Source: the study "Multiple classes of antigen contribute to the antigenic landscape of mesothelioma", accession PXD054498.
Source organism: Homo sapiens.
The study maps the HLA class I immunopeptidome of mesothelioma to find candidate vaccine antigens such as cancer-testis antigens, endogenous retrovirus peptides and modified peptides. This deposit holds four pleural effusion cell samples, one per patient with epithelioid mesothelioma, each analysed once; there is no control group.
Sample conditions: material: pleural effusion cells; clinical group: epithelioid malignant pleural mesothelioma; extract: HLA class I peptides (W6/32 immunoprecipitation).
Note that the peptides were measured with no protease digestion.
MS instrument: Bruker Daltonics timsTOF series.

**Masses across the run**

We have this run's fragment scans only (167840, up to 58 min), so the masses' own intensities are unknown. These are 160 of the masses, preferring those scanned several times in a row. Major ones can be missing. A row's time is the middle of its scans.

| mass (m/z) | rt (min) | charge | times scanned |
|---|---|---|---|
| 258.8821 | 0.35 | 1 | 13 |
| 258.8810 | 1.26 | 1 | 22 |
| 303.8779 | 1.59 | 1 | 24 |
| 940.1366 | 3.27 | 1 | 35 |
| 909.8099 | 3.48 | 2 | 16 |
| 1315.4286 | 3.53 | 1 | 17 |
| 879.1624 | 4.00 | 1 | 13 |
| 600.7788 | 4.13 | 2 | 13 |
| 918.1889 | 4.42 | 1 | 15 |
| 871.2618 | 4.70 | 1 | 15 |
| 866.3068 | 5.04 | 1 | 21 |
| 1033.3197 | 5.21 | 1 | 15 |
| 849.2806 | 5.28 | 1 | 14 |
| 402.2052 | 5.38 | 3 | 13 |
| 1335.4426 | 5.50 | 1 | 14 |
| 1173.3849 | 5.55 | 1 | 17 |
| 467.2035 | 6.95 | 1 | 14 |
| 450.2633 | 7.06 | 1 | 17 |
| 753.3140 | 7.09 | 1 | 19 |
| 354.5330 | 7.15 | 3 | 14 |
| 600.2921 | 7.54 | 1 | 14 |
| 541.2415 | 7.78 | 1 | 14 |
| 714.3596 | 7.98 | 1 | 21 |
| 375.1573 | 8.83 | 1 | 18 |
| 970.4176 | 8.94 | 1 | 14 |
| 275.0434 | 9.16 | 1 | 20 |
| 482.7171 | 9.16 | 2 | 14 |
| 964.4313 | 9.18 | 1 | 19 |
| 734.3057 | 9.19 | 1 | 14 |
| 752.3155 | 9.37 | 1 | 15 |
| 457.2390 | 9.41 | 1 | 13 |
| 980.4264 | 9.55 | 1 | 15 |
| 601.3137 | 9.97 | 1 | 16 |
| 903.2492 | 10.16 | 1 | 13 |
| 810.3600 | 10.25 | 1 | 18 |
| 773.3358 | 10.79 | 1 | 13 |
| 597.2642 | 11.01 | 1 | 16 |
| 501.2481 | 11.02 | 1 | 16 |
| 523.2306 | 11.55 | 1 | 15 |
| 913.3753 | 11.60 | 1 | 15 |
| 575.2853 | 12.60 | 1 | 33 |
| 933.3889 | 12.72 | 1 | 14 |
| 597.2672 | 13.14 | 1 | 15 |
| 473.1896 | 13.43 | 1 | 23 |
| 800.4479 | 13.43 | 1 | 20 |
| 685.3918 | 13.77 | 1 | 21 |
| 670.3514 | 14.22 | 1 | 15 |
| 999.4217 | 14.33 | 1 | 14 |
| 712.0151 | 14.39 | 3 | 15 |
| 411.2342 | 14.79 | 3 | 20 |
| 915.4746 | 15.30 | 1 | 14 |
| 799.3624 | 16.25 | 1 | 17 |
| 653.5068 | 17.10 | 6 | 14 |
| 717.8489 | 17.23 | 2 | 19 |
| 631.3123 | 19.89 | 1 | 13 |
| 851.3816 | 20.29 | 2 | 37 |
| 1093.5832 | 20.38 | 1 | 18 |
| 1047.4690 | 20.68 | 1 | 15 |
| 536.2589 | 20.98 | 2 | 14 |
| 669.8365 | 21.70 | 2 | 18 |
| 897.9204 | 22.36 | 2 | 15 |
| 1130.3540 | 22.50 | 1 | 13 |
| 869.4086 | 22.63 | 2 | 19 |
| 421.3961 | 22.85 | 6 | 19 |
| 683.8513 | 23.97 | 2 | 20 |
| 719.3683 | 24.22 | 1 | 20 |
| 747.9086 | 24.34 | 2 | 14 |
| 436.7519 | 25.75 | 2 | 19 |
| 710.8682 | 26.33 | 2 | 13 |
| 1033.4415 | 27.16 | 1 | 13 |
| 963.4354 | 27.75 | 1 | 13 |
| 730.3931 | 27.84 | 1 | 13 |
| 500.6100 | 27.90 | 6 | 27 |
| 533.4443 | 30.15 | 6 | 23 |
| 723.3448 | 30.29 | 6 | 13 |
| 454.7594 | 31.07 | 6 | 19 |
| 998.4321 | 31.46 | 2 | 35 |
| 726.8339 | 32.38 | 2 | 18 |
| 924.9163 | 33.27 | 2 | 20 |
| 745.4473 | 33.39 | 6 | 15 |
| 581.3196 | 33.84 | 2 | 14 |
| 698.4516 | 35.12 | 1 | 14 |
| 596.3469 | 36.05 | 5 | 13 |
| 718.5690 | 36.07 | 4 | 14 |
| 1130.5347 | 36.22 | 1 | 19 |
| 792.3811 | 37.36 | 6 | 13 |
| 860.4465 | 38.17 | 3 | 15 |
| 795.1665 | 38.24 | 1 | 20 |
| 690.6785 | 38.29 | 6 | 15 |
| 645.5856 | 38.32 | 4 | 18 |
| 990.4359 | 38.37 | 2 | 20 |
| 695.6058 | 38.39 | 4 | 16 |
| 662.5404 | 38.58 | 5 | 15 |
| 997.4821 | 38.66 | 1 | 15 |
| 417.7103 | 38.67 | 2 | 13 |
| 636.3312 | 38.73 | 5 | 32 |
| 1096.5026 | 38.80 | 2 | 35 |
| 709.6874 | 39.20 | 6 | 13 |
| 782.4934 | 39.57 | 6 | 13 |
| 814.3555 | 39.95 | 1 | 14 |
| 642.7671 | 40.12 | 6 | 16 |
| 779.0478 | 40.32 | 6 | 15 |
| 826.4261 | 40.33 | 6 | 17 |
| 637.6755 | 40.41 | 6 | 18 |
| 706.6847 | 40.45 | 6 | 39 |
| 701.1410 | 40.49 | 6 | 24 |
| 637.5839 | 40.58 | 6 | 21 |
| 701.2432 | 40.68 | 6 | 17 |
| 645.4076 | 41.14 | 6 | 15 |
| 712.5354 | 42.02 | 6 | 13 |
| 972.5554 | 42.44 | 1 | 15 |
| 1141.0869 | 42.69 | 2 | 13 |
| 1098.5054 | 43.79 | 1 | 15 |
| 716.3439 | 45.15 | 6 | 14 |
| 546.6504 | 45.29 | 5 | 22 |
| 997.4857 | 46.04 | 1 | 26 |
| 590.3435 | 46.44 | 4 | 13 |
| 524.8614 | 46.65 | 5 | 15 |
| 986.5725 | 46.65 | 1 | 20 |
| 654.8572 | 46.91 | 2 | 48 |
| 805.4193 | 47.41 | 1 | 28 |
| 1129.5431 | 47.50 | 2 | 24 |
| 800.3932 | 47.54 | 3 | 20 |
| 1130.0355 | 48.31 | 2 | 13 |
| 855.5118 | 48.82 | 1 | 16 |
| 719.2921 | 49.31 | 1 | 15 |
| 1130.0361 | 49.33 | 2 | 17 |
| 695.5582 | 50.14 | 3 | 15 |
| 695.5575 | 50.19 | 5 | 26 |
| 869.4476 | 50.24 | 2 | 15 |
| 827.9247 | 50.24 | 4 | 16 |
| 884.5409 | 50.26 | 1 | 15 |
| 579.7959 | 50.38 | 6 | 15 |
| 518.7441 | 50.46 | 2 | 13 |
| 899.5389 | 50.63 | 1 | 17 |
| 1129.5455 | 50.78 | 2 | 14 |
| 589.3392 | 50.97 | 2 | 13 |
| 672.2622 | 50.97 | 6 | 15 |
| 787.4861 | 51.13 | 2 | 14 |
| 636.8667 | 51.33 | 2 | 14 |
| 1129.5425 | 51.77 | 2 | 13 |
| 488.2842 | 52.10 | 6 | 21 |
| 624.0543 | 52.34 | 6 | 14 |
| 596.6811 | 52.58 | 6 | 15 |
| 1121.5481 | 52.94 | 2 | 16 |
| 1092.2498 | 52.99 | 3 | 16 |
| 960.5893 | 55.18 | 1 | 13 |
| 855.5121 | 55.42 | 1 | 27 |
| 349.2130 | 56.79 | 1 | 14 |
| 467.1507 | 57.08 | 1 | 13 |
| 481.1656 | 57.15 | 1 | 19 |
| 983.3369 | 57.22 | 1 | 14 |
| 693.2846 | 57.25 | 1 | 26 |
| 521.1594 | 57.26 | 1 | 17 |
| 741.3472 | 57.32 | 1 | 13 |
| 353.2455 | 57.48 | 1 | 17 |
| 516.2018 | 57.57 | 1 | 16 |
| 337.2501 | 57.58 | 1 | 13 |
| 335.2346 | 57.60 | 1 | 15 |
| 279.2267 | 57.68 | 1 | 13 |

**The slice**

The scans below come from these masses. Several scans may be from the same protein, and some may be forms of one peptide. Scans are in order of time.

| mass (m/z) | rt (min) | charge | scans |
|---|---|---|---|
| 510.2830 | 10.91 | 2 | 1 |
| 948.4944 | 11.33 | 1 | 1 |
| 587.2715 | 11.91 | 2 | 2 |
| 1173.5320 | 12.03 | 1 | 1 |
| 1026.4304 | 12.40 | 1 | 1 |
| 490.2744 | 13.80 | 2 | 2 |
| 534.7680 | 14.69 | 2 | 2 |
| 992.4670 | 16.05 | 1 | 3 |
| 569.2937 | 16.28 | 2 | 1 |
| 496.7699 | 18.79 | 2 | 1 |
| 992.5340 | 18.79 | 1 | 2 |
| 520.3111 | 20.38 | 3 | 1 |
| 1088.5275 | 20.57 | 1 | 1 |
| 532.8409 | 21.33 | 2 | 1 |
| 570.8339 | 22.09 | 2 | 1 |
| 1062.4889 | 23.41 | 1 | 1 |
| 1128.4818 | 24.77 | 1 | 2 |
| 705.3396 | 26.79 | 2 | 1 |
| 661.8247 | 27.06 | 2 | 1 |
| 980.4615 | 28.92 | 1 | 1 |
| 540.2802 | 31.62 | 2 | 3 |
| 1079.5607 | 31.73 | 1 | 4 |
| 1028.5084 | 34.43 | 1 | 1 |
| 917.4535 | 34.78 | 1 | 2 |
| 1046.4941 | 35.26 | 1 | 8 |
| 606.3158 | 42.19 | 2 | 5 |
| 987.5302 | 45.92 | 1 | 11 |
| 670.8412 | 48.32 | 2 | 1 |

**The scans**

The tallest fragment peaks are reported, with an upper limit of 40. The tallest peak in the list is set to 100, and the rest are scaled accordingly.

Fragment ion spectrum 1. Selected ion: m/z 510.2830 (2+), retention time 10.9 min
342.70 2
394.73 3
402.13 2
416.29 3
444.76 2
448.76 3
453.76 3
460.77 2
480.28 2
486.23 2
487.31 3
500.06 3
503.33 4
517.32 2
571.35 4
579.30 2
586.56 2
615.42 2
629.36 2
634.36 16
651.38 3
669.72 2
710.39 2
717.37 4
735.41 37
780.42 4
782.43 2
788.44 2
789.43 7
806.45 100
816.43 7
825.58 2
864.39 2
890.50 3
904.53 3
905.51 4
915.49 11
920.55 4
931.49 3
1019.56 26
Candidate: NVATMSIKR
P(correct): 0.99
Protein: AP-3 complex subunit beta-2 (AP3B2, Q13367)
Ions assigned: 394.73 = y7-H2O++ | 416.29 = y3 | 444.76 = y8-NH3++ | 503.33 = y4 | 634.36 = y5 | 717.37 = b7 | 735.41 = y6 | 788.44 = y7-H2O | 789.43 = y7-NH3 | 806.45 = y7 | 905.51 = y8 | 1019.56 = prec

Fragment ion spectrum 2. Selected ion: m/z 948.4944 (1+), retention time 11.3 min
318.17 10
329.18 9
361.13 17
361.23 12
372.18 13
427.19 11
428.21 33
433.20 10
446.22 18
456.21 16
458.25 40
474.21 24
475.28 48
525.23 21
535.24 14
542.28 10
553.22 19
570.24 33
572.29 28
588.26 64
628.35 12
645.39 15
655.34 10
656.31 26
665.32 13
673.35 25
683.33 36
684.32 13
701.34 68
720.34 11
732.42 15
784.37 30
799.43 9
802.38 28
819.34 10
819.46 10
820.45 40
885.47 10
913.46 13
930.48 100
Candidate: ESSGINITK
P(correct): 0.99
Protein: Retroelement silencing factor 1 (RESF1, Q9HCM1)
Ions assigned: 329.18 = internal NIT | 361.13 = b4 | 372.18 = internal SGIN | 446.22 = a5 | 458.25 = y4-NH3 | 474.21 = b5 | 475.28 = y4 | 570.24 = b6-H2O | 588.26 = b6 | 628.35 = y6-NH3 | 645.39 = y6 | 673.35 = a7 | 683.33 = b7-H2O | 684.32 = b7-NH3 | 701.34 = b7 | 732.42 = y7 | 784.37 = b8-H2O | 802.38 = b8 | 819.46 = y8 | 930.48 = prec-H2O

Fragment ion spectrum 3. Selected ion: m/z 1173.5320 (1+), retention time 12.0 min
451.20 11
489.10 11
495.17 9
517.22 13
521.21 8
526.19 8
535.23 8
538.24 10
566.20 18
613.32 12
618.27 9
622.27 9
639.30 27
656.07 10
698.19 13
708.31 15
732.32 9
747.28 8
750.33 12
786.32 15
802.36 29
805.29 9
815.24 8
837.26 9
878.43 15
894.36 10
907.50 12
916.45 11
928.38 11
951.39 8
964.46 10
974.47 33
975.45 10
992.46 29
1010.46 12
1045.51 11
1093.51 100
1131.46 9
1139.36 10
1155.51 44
Candidate: EEIYTNKNY
P(correct): 0.99
Protein: Protein PRR14L (PRR14L, Q5THK1) (or a close relative)
Ions assigned: 517.22 = b4-H2O | 535.23 = b4 | 538.24 = y4 | 618.27 = b5-H2O | 622.27 = y5-NH3 | 639.30 = y5 | 732.32 = b6-H2O | 750.33 = b6 | 802.36 = y6 | 878.43 = b7 | 964.46 = a8 | 974.47 = b8-H2O | 975.45 = b8-NH3 | 992.46 = b8 | 1155.51 = prec-H2O

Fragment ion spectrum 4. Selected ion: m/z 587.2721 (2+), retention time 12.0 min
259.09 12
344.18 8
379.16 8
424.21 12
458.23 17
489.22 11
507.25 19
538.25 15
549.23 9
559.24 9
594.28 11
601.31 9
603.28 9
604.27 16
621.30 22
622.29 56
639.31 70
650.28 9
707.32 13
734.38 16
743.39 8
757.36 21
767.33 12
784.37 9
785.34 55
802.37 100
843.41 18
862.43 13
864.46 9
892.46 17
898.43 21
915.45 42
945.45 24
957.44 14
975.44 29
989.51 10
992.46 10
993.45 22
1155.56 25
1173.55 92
The same neutral mass as scan 3, at another charge and at about the same time. Recurring here: scan 3's b8, y4, y5 and y6.
Candidate: EEIYTNKNY
P(correct): 0.99
Protein: Protein PRR14L (PRR14L, Q5THK1) (or a close relative)
Ions assigned: 259.09 = b2 | 344.18 = a3 | 379.16 = internal YTN | 424.21 = y3 | 458.23 = y7++ | 507.25 = internal YTNK | 538.25 = y4 | 621.30 = y5-H2O | 622.29 = y5-NH3 | 639.31 = y5 | 785.34 = y6-NH3 | 802.37 = y6 | 898.43 = y7-NH3 | 915.45 = y7 | 975.44 = b8-NH3 | 992.46 = b8

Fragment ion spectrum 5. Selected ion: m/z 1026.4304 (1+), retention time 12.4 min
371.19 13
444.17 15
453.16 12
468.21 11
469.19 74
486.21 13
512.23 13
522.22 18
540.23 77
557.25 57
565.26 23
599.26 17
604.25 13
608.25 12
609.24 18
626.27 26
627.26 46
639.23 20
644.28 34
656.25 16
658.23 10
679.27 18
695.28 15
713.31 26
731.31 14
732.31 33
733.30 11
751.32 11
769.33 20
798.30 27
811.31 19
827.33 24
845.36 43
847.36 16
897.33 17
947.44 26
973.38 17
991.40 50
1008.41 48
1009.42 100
Candidate: QEIDASSNY
P(correct): 0.99
Protein: Retroelement silencing factor 1 (RESF1, Q9HCM1)
Ions assigned: 371.19 = b3 | 453.16 = y4-NH3 | 468.21 = b4-H2O | 469.19 = b4-NH3 | 486.21 = b4 | 540.23 = b5-NH3 | 557.25 = b5 | 626.27 = b6-H2O | 627.26 = b6-NH3 | 639.23 = y6-NH3 | 644.28 = b6 | 656.25 = y6 | 713.31 = b7-H2O | 731.31 = b7 | 751.32 = y7-H2O | 769.33 = y7 | 827.33 = b8-H2O | 845.36 = b8 | 1008.41 = prec-H2O | 1009.42 = prec-NH3

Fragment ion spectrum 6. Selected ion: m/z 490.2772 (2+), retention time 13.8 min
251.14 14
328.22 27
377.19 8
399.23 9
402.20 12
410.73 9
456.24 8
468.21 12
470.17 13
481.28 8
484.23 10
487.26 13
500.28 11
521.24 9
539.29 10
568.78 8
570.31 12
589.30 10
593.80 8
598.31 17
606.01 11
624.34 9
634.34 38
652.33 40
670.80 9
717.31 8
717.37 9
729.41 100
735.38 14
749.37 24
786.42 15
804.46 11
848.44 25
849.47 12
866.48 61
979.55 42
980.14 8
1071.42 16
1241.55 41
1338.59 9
Candidate: IHSDKAPVL
P(correct): 0.90
Lower-ranked matches: IHSGEKPIV (0.05)
The fragments do not clearly separate these candidates.
Protein: Retroelement silencing factor 1 (RESF1, Q9HCM1)
Ions assigned for the first candidate: 251.14 = b2 | 328.22 = y3 | 402.20 = internal SDKA | 468.21 = internal HSDK | 481.28 = prec-H2O++ | 624.34 = y6-H2O | 634.34 = b6-H2O | 652.33 = b6 | 729.41 = y7 | 749.37 = b7 | 848.44 = b8 | 849.47 = y8-NH3 | 866.48 = y8 | 979.55 = prec

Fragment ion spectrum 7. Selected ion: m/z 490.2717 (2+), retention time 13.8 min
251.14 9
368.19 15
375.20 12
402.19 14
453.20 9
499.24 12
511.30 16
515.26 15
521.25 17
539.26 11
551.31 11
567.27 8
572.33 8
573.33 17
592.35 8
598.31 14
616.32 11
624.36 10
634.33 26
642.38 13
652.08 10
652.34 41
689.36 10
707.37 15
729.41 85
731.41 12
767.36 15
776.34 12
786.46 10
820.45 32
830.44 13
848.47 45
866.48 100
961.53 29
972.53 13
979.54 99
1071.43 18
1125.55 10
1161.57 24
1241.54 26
The same precursor as scan 6 and at about the same time. Shared peaks include scan 6's b2, b6, y7 and y8.
Candidate: IHSDKAPVL
P(correct): 0.90
Protein: Retroelement silencing factor 1 (RESF1, Q9HCM1)
Ions assigned: 251.14 = b2 | 375.20 = b7++ | 402.19 = internal SDKA | 453.20 = b4 | 624.36 = y6-H2O | 634.33 = b6-H2O | 642.38 = y6 | 652.34 = b6 | 729.41 = y7 | 820.45 = a8 | 830.44 = b8-H2O | 848.47 = b8 | 866.48 = y8 | 979.54 = prec

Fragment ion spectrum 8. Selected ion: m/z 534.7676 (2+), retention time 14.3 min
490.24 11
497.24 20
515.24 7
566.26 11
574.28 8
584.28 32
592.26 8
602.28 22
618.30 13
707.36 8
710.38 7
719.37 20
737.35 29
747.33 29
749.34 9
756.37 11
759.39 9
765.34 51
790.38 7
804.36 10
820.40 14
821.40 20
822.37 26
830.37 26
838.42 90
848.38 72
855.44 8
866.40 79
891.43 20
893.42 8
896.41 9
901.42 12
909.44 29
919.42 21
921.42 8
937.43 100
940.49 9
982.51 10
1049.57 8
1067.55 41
Candidate: ETQRSYTAL
P(correct): 0.99
Protein: GTPase IMAP family member 2 (GIMAP2, Q9UG22)
Ions assigned: 497.24 = b4-H2O | 515.24 = b4 | 574.28 = a5 | 584.28 = b5-H2O | 602.28 = b5 | 710.38 = y6 | 737.35 = a6 | 747.33 = b6-H2O | 765.34 = b6 | 820.40 = y7-H2O | 821.40 = y7-NH3 | 838.42 = y7 | 848.38 = b7-H2O | 866.40 = b7 | 909.44 = a8 | 919.42 = b8-H2O | 937.43 = b8

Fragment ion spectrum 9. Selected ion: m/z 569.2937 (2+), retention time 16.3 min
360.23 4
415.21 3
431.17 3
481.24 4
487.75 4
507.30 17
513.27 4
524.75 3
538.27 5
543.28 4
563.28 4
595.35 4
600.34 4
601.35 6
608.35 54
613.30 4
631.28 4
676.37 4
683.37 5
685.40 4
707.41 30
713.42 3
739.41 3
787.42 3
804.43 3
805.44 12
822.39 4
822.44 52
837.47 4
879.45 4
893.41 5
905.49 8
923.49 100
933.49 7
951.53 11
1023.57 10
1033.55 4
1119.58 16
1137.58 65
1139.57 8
Candidate: DVTDVTFGKR
P(correct): 0.99
Protein: DNA helicase B (HELB, Q8NG08)
Ions assigned: 360.23 = y3 | 415.21 = internal VTDV | 431.17 = b4 | 507.30 = y4 | 608.35 = y5 | 631.28 = b6 | 707.41 = y6 | 804.43 = y7-H2O | 822.44 = y7 | 905.49 = y8-H2O | 923.49 = y8 | 1137.58 = prec

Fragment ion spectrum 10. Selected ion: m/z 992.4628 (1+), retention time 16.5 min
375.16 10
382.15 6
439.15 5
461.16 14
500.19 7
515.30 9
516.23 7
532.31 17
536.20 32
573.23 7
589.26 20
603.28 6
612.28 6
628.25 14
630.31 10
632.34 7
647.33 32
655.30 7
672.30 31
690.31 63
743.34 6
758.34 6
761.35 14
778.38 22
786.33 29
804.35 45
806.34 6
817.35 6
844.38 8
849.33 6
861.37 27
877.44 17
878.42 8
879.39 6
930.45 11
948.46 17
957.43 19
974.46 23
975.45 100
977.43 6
Candidate: DVMDKTNGL
P(correct): 0.99
Protein: Pumilio homolog 1 (PUM1, Q14671)
Ions assigned: 375.16 = internal MDK | 461.16 = b4 | 532.31 = y5 | 589.26 = b5 | 630.31 = y6-NH3 | 647.33 = y6 | 672.30 = b6-H2O | 690.31 = b6 | 761.35 = y7-NH3 | 778.38 = y7 | 786.33 = b7-H2O | 804.35 = b7 | 861.37 = b8 | 877.44 = y8 | 878.42 = y8 iso1 | 974.46 = prec-H2O | 975.45 = prec-NH3

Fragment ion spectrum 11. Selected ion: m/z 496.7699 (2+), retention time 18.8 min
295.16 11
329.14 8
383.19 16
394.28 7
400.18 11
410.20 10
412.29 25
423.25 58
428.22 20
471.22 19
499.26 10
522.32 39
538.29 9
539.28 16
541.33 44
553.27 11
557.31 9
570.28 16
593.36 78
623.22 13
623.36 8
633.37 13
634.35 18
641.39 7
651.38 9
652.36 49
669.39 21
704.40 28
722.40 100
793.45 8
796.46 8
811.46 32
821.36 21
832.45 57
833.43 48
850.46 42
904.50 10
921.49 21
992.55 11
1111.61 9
Candidate: AAQEAVKLY
P(correct): 0.99
Protein: Heterogeneous nuclear ribonucleoprotein Q (SYNCRIP, O60506)
Ions assigned: 295.16 = y2 | 329.14 = internal AQE | 400.18 = b4 | 412.29 = internal AVKL | 423.25 = y3 | 471.22 = b5 | 522.32 = y4 | 553.27 = b6-NH3 | 570.28 = b6 | 593.36 = y5 | 704.40 = y6-H2O | 722.40 = y6 | 793.45 = b8-H2O | 811.46 = b8 | 832.45 = y7-H2O | 833.43 = y7-NH3 | 850.46 = y7 | 921.49 = y8

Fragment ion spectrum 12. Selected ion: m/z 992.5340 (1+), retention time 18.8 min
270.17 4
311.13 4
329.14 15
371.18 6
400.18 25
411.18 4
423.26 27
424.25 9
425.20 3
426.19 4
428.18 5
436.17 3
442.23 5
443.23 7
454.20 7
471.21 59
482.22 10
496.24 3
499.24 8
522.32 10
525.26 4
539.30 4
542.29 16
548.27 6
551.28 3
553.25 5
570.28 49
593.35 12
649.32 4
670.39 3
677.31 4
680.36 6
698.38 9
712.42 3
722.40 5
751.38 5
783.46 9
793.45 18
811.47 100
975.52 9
Same neutral mass as scan 11, in a different charge state and at about the same time. The peaks in common include scan 11's b4, b5, b6, b8, y3, y4, y5 and y6.
Candidate: AAQEAVKLY
P(correct): 0.99
Protein: Heterogeneous nuclear ribonucleoprotein Q (SYNCRIP, O60506)
Ions assigned: 311.13 = internal AQE-H2O | 329.14 = internal AQE | 400.18 = b4 | 423.26 = y3 | 424.25 = y3 iso1 | 443.23 = a5 | 471.21 = b5 | 522.32 = y4 | 542.29 = a6 | 553.25 = b6-NH3 | 570.28 = b6 | 593.35 = y5 | 680.36 = b7-H2O | 698.38 = b7 | 722.40 = y6 | 783.46 = a8 | 793.45 = b8-H2O | 811.47 = b8

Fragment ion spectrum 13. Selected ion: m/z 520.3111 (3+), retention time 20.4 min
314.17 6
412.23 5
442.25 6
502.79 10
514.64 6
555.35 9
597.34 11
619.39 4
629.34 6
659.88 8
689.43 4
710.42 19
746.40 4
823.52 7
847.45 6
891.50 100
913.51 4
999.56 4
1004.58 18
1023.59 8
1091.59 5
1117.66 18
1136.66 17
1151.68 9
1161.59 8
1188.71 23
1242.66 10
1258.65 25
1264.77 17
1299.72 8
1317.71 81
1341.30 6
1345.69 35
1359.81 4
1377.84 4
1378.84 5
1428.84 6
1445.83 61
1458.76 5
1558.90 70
Candidate: IKEAILPSRQKIY
P(correct): 0.99
Protein: Protein TEX261 (TEX261, Q6UWH6)
Ions assigned: 314.17 = internal EAI | 442.25 = b4 | 502.79 = y8++ | 514.64 = prec-NH3+++ | 555.35 = b5 | 597.34 = internal PSRQK | 689.43 = b12++ | 710.42 = internal PSRQKI | 891.50 = y7 | 1004.58 = y8 | 1117.66 = y9 | 1136.66 = b10 | 1188.71 = y10 | 1264.77 = b11 | 1299.72 = y11-H2O | 1359.81 = b12-H2O | 1377.84 = b12 | 1378.84 = b12 iso1 | 1445.83 = y12 | 1558.90 = prec

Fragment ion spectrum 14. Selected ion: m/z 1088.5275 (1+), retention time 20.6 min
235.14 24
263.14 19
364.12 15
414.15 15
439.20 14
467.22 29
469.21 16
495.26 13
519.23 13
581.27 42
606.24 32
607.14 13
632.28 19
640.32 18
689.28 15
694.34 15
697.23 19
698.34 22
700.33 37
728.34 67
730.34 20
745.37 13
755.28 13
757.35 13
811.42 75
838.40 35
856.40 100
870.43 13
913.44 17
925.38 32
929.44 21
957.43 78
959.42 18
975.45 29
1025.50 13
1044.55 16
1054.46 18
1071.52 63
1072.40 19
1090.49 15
Candidate: IHSENFQTL
P(correct): 0.99
Protein: Heterogeneous nuclear ribonucleoprotein Q (SYNCRIP, O60506)
Ions assigned: 467.22 = b4 | 581.27 = b5 | 700.33 = a6 | 728.34 = b6 | 838.40 = y7 | 856.40 = b7 | 929.44 = a8 | 957.43 = b8 | 975.45 = y8 | 1071.52 = prec-NH3

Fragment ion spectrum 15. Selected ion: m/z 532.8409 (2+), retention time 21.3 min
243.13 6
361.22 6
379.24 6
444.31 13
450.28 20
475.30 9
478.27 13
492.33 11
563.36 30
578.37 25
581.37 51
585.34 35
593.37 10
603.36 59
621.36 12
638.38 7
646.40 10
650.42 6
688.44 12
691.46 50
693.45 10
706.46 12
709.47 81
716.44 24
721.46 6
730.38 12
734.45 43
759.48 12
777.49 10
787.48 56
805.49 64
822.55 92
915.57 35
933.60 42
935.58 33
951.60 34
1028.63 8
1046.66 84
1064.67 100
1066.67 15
Candidate: EIIKHLAKL
P(correct): 0.99
Protein: AP-3 complex subunit beta-2 (AP3B2, Q13367)
Ions assigned: 243.13 = b2 | 379.24 = internal IKH | 444.31 = y4 | 450.28 = internal KHLA | 492.33 = internal IIKH | 581.37 = y5 | 593.37 = a5 | 603.36 = b5-H2O | 621.36 = b5 | 706.46 = a6 | 709.47 = y6 | 716.44 = b6-H2O | 734.45 = b6 | 777.49 = a7 | 787.48 = b7-H2O | 805.49 = b7 | 822.55 = y7 | 915.57 = b8-H2O | 1064.67 = prec

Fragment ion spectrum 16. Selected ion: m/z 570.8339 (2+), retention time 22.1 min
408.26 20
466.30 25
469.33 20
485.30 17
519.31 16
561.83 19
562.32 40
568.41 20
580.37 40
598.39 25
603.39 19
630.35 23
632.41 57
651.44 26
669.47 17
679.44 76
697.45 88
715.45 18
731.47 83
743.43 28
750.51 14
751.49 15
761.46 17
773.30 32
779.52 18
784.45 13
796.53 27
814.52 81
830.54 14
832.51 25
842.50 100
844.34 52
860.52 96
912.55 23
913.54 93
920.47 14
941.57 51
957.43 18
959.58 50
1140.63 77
Candidate: EVKKLVYVY
P(correct): 0.99
Protein: AP-3 complex subunit beta-2 (AP3B2, Q13367)
Ions assigned: 562.32 = prec-NH3++ | 580.37 = b5-H2O | 598.39 = b5 | 669.47 = a6 | 679.44 = b6-H2O | 697.45 = b6 | 784.45 = y6 | 842.50 = b7-H2O | 860.52 = b7 | 912.55 = y7 | 941.57 = b8-H2O | 959.58 = b8

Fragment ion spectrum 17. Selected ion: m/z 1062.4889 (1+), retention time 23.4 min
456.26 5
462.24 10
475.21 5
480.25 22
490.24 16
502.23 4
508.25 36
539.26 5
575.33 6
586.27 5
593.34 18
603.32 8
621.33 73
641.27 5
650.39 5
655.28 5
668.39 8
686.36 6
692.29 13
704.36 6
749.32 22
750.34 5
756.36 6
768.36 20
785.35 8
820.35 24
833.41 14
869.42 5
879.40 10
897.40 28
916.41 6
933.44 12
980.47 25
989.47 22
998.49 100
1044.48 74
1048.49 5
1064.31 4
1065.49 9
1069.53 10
Candidate: EIAGHIM[Oxidation]EF
P(correct): 0.99
Protein: Pumilio homolog 1 (PUM1, Q14671)
Ions assigned: 480.25 = a5 | 490.24 = b5-H2O | 508.25 = b5 | 593.34 = a6 | 603.32 = b6-H2O | 621.33 = b6 | 692.29 = y5 | 704.36 = b7-CH4SO | 749.32 = y6 | 750.34 = y6 iso1 | 756.36 = y7-CH4SO | 768.36 = b7 | 820.35 = y7 | 833.41 = b8-CH4SO | 869.42 = a8 | 879.40 = b8-H2O | 897.40 = b8 | 933.44 = y8 | 998.49 = prec-CH4SO | 1044.48 = prec-H2O

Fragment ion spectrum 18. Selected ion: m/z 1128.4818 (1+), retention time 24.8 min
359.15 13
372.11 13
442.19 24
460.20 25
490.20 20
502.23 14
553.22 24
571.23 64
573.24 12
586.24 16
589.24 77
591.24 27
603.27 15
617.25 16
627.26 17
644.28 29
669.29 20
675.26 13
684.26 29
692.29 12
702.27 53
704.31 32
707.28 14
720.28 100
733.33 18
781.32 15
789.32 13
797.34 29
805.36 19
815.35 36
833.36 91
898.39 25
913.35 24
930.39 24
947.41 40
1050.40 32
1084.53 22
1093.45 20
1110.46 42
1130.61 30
Candidate: ETTQEMLNY
P(correct): 0.99
Protein: Kinetochore-associated protein 1 (KNTC1, P50748)
Ions assigned: 359.15 = internal TQE | 442.19 = b4-H2O | 460.20 = b4 | 490.20 = internal TQEM | 502.23 = internal QEML | 571.23 = b5-H2O | 589.24 = b5 | 669.29 = y5 | 692.29 = a6 | 702.27 = b6-H2O | 720.28 = b6 | 797.34 = y6 | 805.36 = a7 | 815.35 = b7-H2O | 833.36 = b7 | 898.39 = y7 | 930.39 = b8-NH3 | 947.41 = b8 | 1110.46 = prec-H2O

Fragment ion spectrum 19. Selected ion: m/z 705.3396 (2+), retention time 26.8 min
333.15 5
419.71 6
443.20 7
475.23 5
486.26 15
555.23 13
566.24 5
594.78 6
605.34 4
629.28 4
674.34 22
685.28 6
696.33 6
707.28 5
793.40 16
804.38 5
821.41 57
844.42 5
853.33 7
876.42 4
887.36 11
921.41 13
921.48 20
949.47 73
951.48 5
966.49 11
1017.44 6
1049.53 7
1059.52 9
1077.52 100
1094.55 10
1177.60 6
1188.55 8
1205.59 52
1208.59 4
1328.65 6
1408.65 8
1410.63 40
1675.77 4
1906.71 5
Candidate: SEIRTSFQQQW
P(correct): 0.99
Protein: Retroelement silencing factor 1 (RESF1, Q9HCM1)
Ions assigned: 333.15 = y2 | 443.20 = y3-H2O | 486.26 = b4 | 594.78 = b10-NH3++ | 674.34 = b6 | 696.33 = prec-H2O++ | 793.40 = a7 | 804.38 = b7-NH3 | 821.41 = b7 | 921.48 = a8 | 949.47 = b8 | 1049.53 = a9 | 1059.52 = b9-H2O | 1077.52 = b9 | 1177.60 = a10 | 1188.55 = b10-NH3 | 1205.59 = b10

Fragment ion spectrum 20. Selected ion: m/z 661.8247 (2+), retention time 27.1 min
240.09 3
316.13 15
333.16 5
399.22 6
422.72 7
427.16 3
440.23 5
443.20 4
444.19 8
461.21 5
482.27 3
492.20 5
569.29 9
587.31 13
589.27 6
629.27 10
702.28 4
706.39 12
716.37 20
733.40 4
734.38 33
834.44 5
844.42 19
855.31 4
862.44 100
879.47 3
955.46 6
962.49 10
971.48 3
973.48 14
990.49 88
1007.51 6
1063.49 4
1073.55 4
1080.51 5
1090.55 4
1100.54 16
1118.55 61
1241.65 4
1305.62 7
Against scan 19, this peptide measures about 87.03 Da lighter. Shared peaks include that scan's y2. Moved by the same mass: that scan's b4 to 399.22 (b3 here), b6 to 587.31 (b5 here), b7 to 734.38 (b6 here), b8 to 862.44 (b7 here), b9 to 990.49 (b8 here).
Candidate: EIRTSFQQQW
P(correct): 0.99
Protein: Retroelement silencing factor 1 (RESF1, Q9HCM1)
Ions assigned: 316.13 = y2-NH3 | 333.16 = y2 | 399.22 = b3 | 422.72 = b7-H2O++ | 443.20 = y3-H2O | 444.19 = y3-NH3 | 461.21 = y3 | 482.27 = b4-H2O | 569.29 = b5-H2O | 587.31 = b5 | 589.27 = y4 | 706.39 = a6 | 716.37 = b6-H2O | 734.38 = b6 | 834.44 = a7 | 844.42 = b7-H2O | 862.44 = b7 | 962.49 = a8 | 973.48 = b8-NH3 | 990.49 = b8 | 1063.49 = y8-NH3 | 1080.51 = y8 | 1090.55 = a9 | 1100.54 = b9-H2O | 1118.55 = b9

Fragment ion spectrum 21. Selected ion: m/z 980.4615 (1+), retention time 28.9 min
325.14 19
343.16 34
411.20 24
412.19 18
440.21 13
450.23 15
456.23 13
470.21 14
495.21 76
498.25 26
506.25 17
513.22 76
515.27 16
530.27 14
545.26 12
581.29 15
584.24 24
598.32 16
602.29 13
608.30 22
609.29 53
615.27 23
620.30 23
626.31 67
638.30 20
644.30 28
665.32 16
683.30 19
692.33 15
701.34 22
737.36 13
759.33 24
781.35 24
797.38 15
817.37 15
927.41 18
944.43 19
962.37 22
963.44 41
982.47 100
Candidate: ENVSTIGNF
P(correct): 0.99
Protein: Retroelement silencing factor 1 (RESF1, Q9HCM1)
Ions assigned: 343.16 = b3 | 412.19 = b4-H2O | 450.23 = y4 | 513.22 = b5-H2O | 620.30 = y6-H2O | 626.31 = b6-H2O | 638.30 = y6 | 644.30 = b6 | 683.30 = b7-H2O | 701.34 = b7 | 737.36 = y7 | 797.38 = b8-H2O | 963.44 = prec-NH3

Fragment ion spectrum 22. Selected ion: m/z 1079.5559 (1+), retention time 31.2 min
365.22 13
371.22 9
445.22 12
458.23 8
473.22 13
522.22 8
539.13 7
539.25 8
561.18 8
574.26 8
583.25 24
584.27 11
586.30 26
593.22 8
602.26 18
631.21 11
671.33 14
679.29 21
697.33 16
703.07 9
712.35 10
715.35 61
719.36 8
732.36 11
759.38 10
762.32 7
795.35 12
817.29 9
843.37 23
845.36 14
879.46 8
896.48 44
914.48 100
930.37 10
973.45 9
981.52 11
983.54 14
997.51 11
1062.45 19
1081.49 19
Candidate: TEEILEKAF
P(correct): 0.90
Lower-ranked matches: ETLEELKAF (0.10)
The fragments do not clearly separate these candidates.
Protein: Heterogeneous nuclear ribonucleoprotein Q (SYNCRIP, O60506)
Ions assigned for the first candidate: 365.22 = y3 | 445.22 = a4 | 473.22 = b4 | 586.30 = b5 | 697.33 = b6-H2O | 715.35 = b6 | 896.48 = b8-H2O | 914.48 = b8

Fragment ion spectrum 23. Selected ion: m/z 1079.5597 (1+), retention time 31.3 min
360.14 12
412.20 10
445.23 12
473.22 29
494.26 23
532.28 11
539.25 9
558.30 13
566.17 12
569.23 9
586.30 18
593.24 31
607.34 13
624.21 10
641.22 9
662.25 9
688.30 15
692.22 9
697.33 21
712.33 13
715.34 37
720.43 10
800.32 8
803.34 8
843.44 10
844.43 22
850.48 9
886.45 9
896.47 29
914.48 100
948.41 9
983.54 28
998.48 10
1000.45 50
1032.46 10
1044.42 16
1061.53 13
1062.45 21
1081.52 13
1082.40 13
The same precursor as scan 22 and at about the same time. Shared peaks include scan 22's b4, b5, b6 and b8.
Candidate: TEEILEKAF
P(correct): 0.99
Protein: Heterogeneous nuclear ribonucleoprotein Q (SYNCRIP, O60506)
Ions assigned: 360.14 = b3 | 445.23 = a4 | 473.22 = b4 | 494.26 = y4 | 586.30 = b5 | 607.34 = y5 | 697.33 = b6-H2O | 715.34 = b6 | 720.43 = y6 | 843.44 = b7 | 896.47 = b8-H2O | 914.48 = b8 | 1061.53 = prec-H2O

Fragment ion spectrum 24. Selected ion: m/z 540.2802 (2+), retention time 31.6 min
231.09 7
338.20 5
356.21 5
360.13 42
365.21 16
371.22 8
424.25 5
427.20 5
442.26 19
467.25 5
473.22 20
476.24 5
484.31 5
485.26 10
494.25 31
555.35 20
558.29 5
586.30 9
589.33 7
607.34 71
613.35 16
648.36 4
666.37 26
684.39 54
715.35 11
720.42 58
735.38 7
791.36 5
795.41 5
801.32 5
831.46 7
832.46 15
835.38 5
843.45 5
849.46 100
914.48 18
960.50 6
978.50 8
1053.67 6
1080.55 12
Same neutral mass as scan 22, in a different charge state and at about the same time. Recurring here: scan 22's b4, b5, b6, b8 and y3.
Candidate: TEEILEKAF
P(correct): 0.99
Protein: Heterogeneous nuclear ribonucleoprotein Q (SYNCRIP, O60506)
Ions assigned: 231.09 = b2 | 338.20 = internal EIL-H2O | 356.21 = internal EIL | 360.13 = b3 | 365.21 = y3 | 371.22 = internal LEK | 442.26 = internal LEKA | 473.22 = b4 | 476.24 = y4-H2O | 484.31 = internal ILEK | 485.26 = internal EEIL | 494.25 = y4 | 586.30 = b5 | 589.33 = y5-H2O | 607.34 = y5 | 715.35 = b6 | 720.42 = y6 | 831.46 = y7-H2O | 832.46 = y7-NH3 | 843.45 = b7 | 849.46 = y7 | 914.48 = b8 | 960.50 = y8-H2O | 978.50 = y8

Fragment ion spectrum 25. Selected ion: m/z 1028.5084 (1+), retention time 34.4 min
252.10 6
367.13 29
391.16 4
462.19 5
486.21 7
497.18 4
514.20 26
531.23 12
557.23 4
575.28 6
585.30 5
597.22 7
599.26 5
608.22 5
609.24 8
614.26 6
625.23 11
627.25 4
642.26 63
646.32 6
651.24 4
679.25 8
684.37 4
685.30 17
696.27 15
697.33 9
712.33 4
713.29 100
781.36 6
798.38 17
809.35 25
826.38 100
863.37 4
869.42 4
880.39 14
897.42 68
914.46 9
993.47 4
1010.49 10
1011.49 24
Candidate: NHDFQALAL
P(correct): 0.99
Protein: Pumilio homolog 1 (PUM1, Q14671) (or a close relative)
Ions assigned: 252.10 = b2 | 367.13 = b3 | 391.16 = internal DFQ | 462.19 = internal DFQA | 486.21 = a4 | 497.18 = b4-NH3 | 514.20 = b4 | 614.26 = a5 | 625.23 = b5-NH3 | 642.26 = b5 | 685.30 = a6 | 696.27 = b6-NH3 | 713.29 = b6 | 798.38 = a7 | 809.35 = b7-NH3 | 826.38 = b7 | 869.42 = a8 | 880.39 = b8-NH3 | 897.42 = b8 | 914.46 = y8 | 1010.49 = prec-H2O | 1011.49 = prec-NH3

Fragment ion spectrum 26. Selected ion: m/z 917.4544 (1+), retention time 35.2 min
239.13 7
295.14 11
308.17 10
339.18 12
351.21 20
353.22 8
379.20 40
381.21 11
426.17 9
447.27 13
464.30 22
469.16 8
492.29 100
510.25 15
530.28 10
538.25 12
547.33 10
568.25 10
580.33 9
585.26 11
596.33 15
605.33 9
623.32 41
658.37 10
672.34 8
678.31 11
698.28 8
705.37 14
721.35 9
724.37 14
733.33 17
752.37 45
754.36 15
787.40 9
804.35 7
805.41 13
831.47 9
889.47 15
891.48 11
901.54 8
Candidate: IAGHIMEF
P(correct): 0.99
Protein: Pumilio homolog 1 (PUM1, Q14671)
Ions assigned: 308.17 = internal GHI | 351.21 = a4 | 379.20 = b4 | 426.17 = y3 | 464.30 = a5 | 492.29 = b5 | 605.33 = b6-H2O | 623.32 = b6 | 724.37 = a7 | 733.33 = y6 | 752.37 = b7 | 804.35 = y7

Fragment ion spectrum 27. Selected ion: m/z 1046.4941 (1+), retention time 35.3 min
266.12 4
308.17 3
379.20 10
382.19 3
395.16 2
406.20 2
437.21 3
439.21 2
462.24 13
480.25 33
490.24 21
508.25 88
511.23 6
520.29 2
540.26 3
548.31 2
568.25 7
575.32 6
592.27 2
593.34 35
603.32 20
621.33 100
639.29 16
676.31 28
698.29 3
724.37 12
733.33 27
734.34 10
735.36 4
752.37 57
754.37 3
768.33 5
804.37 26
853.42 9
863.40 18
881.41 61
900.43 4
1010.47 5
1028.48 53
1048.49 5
Compared with scan 17, this peptide measures about 15.99 Da lighter. The peaks in common include scan 17's b5 and b6. Moved by the same mass: scan 17's b7 to 752.37, b8 to 881.41, y5 to 676.31, y6 to 733.33, y7 to 804.37.
Candidate: EIAGHIMEF
P(correct): 0.99
Protein: Pumilio homolog 1 (PUM1, Q14671)
Ions assigned: 266.12 = internal AGH | 308.17 = internal GHI | 379.20 = internal IAGH | 382.19 = internal HIM | 439.21 = internal GHIM | 480.25 = a5 | 490.24 = b5-H2O | 508.25 = b5 | 511.23 = internal HIME | 593.34 = a6 | 603.32 = b6-H2O | 621.33 = b6 | 676.31 = y5 | 724.37 = a7 | 733.33 = y6 | 734.34 = y6 iso1 | 752.37 = b7 | 804.37 = y7 | 853.42 = a8 | 863.40 = b8-H2O | 881.41 = b8 | 1028.48 = prec-H2O

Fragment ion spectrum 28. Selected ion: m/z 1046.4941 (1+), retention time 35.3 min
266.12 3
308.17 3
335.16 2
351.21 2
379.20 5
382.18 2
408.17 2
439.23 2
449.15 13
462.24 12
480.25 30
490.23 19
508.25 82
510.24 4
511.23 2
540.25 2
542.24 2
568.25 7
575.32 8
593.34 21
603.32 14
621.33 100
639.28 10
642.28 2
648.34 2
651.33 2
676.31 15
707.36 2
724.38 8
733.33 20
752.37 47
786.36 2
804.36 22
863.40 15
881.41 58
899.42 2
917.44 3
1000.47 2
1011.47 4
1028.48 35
Same precursor as scan 27 and at about the same time. Shared peaks include that scan's b5, b6, b7, b8, y5, y6 and y7.
Candidate: EIAGHIMEF
P(correct): 0.99
Protein: Pumilio homolog 1 (PUM1, Q14671)
Ions assigned: 308.17 = internal GHI | 379.20 = internal IAGH | 382.18 = internal HIM | 480.25 = a5 | 490.23 = b5-H2O | 508.25 = b5 | 511.23 = internal HIME | 593.34 = a6 | 603.32 = b6-H2O | 621.33 = b6 | 676.31 = y5 | 724.38 = a7 | 733.33 = y6 | 752.37 = b7 | 786.36 = y7-H2O | 804.36 = y7 | 863.40 = b8-H2O | 881.41 = b8 | 917.44 = y8 | 1028.48 = prec-H2O

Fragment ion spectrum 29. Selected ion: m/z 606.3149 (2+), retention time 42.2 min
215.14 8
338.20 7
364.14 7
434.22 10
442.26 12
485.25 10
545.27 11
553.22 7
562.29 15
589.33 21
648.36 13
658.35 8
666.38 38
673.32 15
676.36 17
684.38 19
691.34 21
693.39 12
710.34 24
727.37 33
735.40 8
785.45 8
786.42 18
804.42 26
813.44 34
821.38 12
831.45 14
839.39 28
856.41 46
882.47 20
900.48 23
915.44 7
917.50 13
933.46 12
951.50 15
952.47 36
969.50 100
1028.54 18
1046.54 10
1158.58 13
Candidate: EILEKAFSQF
P(correct): 0.99
Protein: Heterogeneous nuclear ribonucleoprotein Q (SYNCRIP, O60506)
Ions assigned: 215.14 = a2 | 338.20 = b3-H2O | 364.14 = y3-NH3 | 442.26 = internal LEKA | 485.25 = b4 | 666.38 = b6-H2O | 684.38 = b6 | 710.34 = y6-NH3 | 727.37 = y6 | 813.44 = b7-H2O | 831.45 = b7 | 839.39 = y7-NH3 | 856.41 = y7 | 900.48 = b8-H2O | 952.47 = y8-NH3 | 969.50 = y8 | 1028.54 = b9-H2O | 1046.54 = b9

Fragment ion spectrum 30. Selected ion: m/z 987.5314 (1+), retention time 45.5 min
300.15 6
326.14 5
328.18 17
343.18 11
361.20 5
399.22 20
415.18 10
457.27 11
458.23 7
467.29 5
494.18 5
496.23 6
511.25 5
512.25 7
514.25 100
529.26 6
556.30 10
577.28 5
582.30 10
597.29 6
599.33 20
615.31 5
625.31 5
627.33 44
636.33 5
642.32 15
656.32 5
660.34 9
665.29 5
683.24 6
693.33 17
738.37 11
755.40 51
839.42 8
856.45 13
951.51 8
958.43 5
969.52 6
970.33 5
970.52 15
Candidate: DVIADIQTI
P(correct): 0.98
Protein: Protein PRR14L (PRR14L, Q5THK1)
Ions assigned: 300.15 = internal IAD | 328.18 = b3 | 361.20 = y3 | 399.22 = b4 | 457.27 = y4-NH3 | 496.23 = b5-H2O | 514.25 = b5 | 599.33 = a6 | 627.33 = b6 | 642.32 = y6-H2O | 660.34 = y6 | 738.37 = b7-NH3 | 755.40 = b7 | 839.42 = b8-NH3 | 856.45 = b8 | 969.52 = prec-H2O | 970.52 = prec-NH3

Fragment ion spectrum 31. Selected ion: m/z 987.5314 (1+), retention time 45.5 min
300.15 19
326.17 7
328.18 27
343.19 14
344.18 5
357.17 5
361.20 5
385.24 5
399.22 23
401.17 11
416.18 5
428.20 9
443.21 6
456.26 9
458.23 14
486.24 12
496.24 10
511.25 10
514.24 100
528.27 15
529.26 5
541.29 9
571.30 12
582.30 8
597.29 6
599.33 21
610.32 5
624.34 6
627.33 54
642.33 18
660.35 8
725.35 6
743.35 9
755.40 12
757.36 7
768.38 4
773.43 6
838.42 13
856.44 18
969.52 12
Same precursor as scan 30 and at about the same time. Shared peaks include scan 30's b3, b4, b5, b6, b7, b8, y3 and y6.
Candidate: DVIADIQTI
P(correct): 0.99
Protein: Protein PRR14L (PRR14L, Q5THK1)
Ions assigned: 300.15 = internal IAD | 328.18 = b3 | 343.19 = y3-H2O | 357.17 = internal DIQ | 361.20 = y3 | 399.22 = b4 | 428.20 = internal ADIQ | 458.23 = internal DIQT | 496.24 = b5-H2O | 514.24 = b5 | 571.30 = y5-H2O | 599.33 = a6 | 627.33 = b6 | 642.33 = y6-H2O | 660.35 = y6 | 755.40 = b7 | 773.43 = y7 | 838.42 = b8-H2O | 856.44 = b8 | 969.52 = prec-H2O

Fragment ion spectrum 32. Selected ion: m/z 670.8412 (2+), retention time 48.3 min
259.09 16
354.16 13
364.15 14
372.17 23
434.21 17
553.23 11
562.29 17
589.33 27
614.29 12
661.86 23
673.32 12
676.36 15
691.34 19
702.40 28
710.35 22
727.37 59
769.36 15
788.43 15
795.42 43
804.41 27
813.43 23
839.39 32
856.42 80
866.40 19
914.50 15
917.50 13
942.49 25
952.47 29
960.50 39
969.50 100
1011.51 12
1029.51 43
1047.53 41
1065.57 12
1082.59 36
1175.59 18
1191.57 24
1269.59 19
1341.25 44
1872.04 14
Compared with scan 29, this peptide measures about 129.05 Da heavier. Recurring here: scan 29's y6, y7 and y8. Moved by the same mass: scan 29's b4 to 614.29 (b5 here), b6 to 813.43 (b7 here), b7 to 960.50 (b8 here), b9 to 1175.59 (b10 here).
Candidate: EEILEKAFSQF
P(correct): 0.99
Protein: Heterogeneous nuclear ribonucleoprotein Q (SYNCRIP, O60506)
Ions assigned: 259.09 = b2 | 364.15 = y3-NH3 | 372.17 = b3 | 614.29 = b5 | 710.35 = y6-NH3 | 727.37 = y6 | 795.42 = b7-H2O | 813.43 = b7 | 839.39 = y7-NH3 | 856.42 = y7 | 942.49 = b8-H2O | 952.47 = y8-NH3 | 960.50 = b8 | 969.50 = y8 | 1029.51 = b9-H2O | 1047.53 = b9 | 1065.57 = y9-NH3 | 1082.59 = y9 | 1175.59 = b10

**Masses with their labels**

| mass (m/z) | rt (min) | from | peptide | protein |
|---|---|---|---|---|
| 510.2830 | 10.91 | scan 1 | NVATMSIKR | AP3B2 |
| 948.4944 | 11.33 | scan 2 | ESSGINITK | RESF1 |
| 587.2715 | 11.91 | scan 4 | EEIYTNKNY | PRR14L (or a close relative) |
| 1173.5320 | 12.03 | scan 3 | EEIYTNKNY | PRR14L (or a close relative) |
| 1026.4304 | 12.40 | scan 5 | QEIDASSNY | RESF1 |
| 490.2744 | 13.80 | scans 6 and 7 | IHSDKAPVL | RESF1 |
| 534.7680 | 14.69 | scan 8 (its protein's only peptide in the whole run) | ETQRSYTAL | GIMAP2 (rests on one peptide) |
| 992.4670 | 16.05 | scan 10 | DVMDKTNGL | PUM1 |
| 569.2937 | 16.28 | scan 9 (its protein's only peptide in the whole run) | DVTDVTFGKR | HELB (rests on one peptide) |
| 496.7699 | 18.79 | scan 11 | AAQEAVKLY | SYNCRIP |
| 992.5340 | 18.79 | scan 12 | AAQEAVKLY | SYNCRIP |
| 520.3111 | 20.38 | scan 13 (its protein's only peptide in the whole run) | IKEAILPSRQKIY | TEX261 (rests on one peptide) |
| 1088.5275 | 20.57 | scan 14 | IHSENFQTL | SYNCRIP |
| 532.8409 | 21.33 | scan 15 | EIIKHLAKL | AP3B2 |
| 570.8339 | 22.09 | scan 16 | EVKKLVYVY | AP3B2 |
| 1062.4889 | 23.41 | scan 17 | EIAGHIM[Oxidation]EF | PUM1 |
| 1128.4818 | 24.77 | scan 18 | ETTQEMLNY | KNTC1 |
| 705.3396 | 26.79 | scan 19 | SEIRTSFQQQW | RESF1 |
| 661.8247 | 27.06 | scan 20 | EIRTSFQQQW | RESF1 |
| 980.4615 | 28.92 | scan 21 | ENVSTIGNF | RESF1 |
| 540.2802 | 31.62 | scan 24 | TEEILEKAF | SYNCRIP |
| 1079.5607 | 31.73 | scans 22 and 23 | TEEILEKAF | SYNCRIP |
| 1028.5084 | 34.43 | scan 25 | NHDFQALAL | PUM1 (or a close relative) |
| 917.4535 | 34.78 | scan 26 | IAGHIMEF | PUM1 |
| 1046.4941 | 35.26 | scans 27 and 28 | EIAGHIMEF | PUM1 |
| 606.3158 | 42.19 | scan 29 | EILEKAFSQF | SYNCRIP |
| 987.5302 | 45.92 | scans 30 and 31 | DVIADIQTI | PRR14L |
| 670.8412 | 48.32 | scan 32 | EEILEKAFSQF | SYNCRIP |

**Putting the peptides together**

- Scans 1, 15 and 16: 3 peptides of AP-3 complex subunit beta-2 (AP3B2, Q13367). These scans cover residues 88-96, 361-369 and 483-491 of its 1082 residues.
- Scans 2, 5, 6, 7, 19, 20 and 21: 6 peptides of Retroelement silencing factor 1 (RESF1, Q9HCM1). These scans cover residues 314-324, 329-337, 746-754, 1023-1031 and 1041-1049 of its 1747 residues.
- Scans 3, 4, 30 and 31: 2 peptides of Protein PRR14L (PRR14L, Q5THK1). These scans cover residues 699-707 and 2045-2053 of its 2151 residues. 1 of the peptides could also come from a close relative.
- Scans 10, 17, 25, 26, 27 and 28: 4 peptides of Pumilio homolog 1 (PUM1, Q14671). These scans cover residues 129-137, 274-282 and 848-856 of its 1186 residues. 1 of the peptides could also come from a close relative.
- Scans 11, 12, 14, 22, 23, 24, 29 and 32: 5 peptides of Heterogeneous nuclear ribonucleoprotein Q (SYNCRIP, O60506). These scans cover residues 22-30, 215-223 and 350-361 of its 623 residues.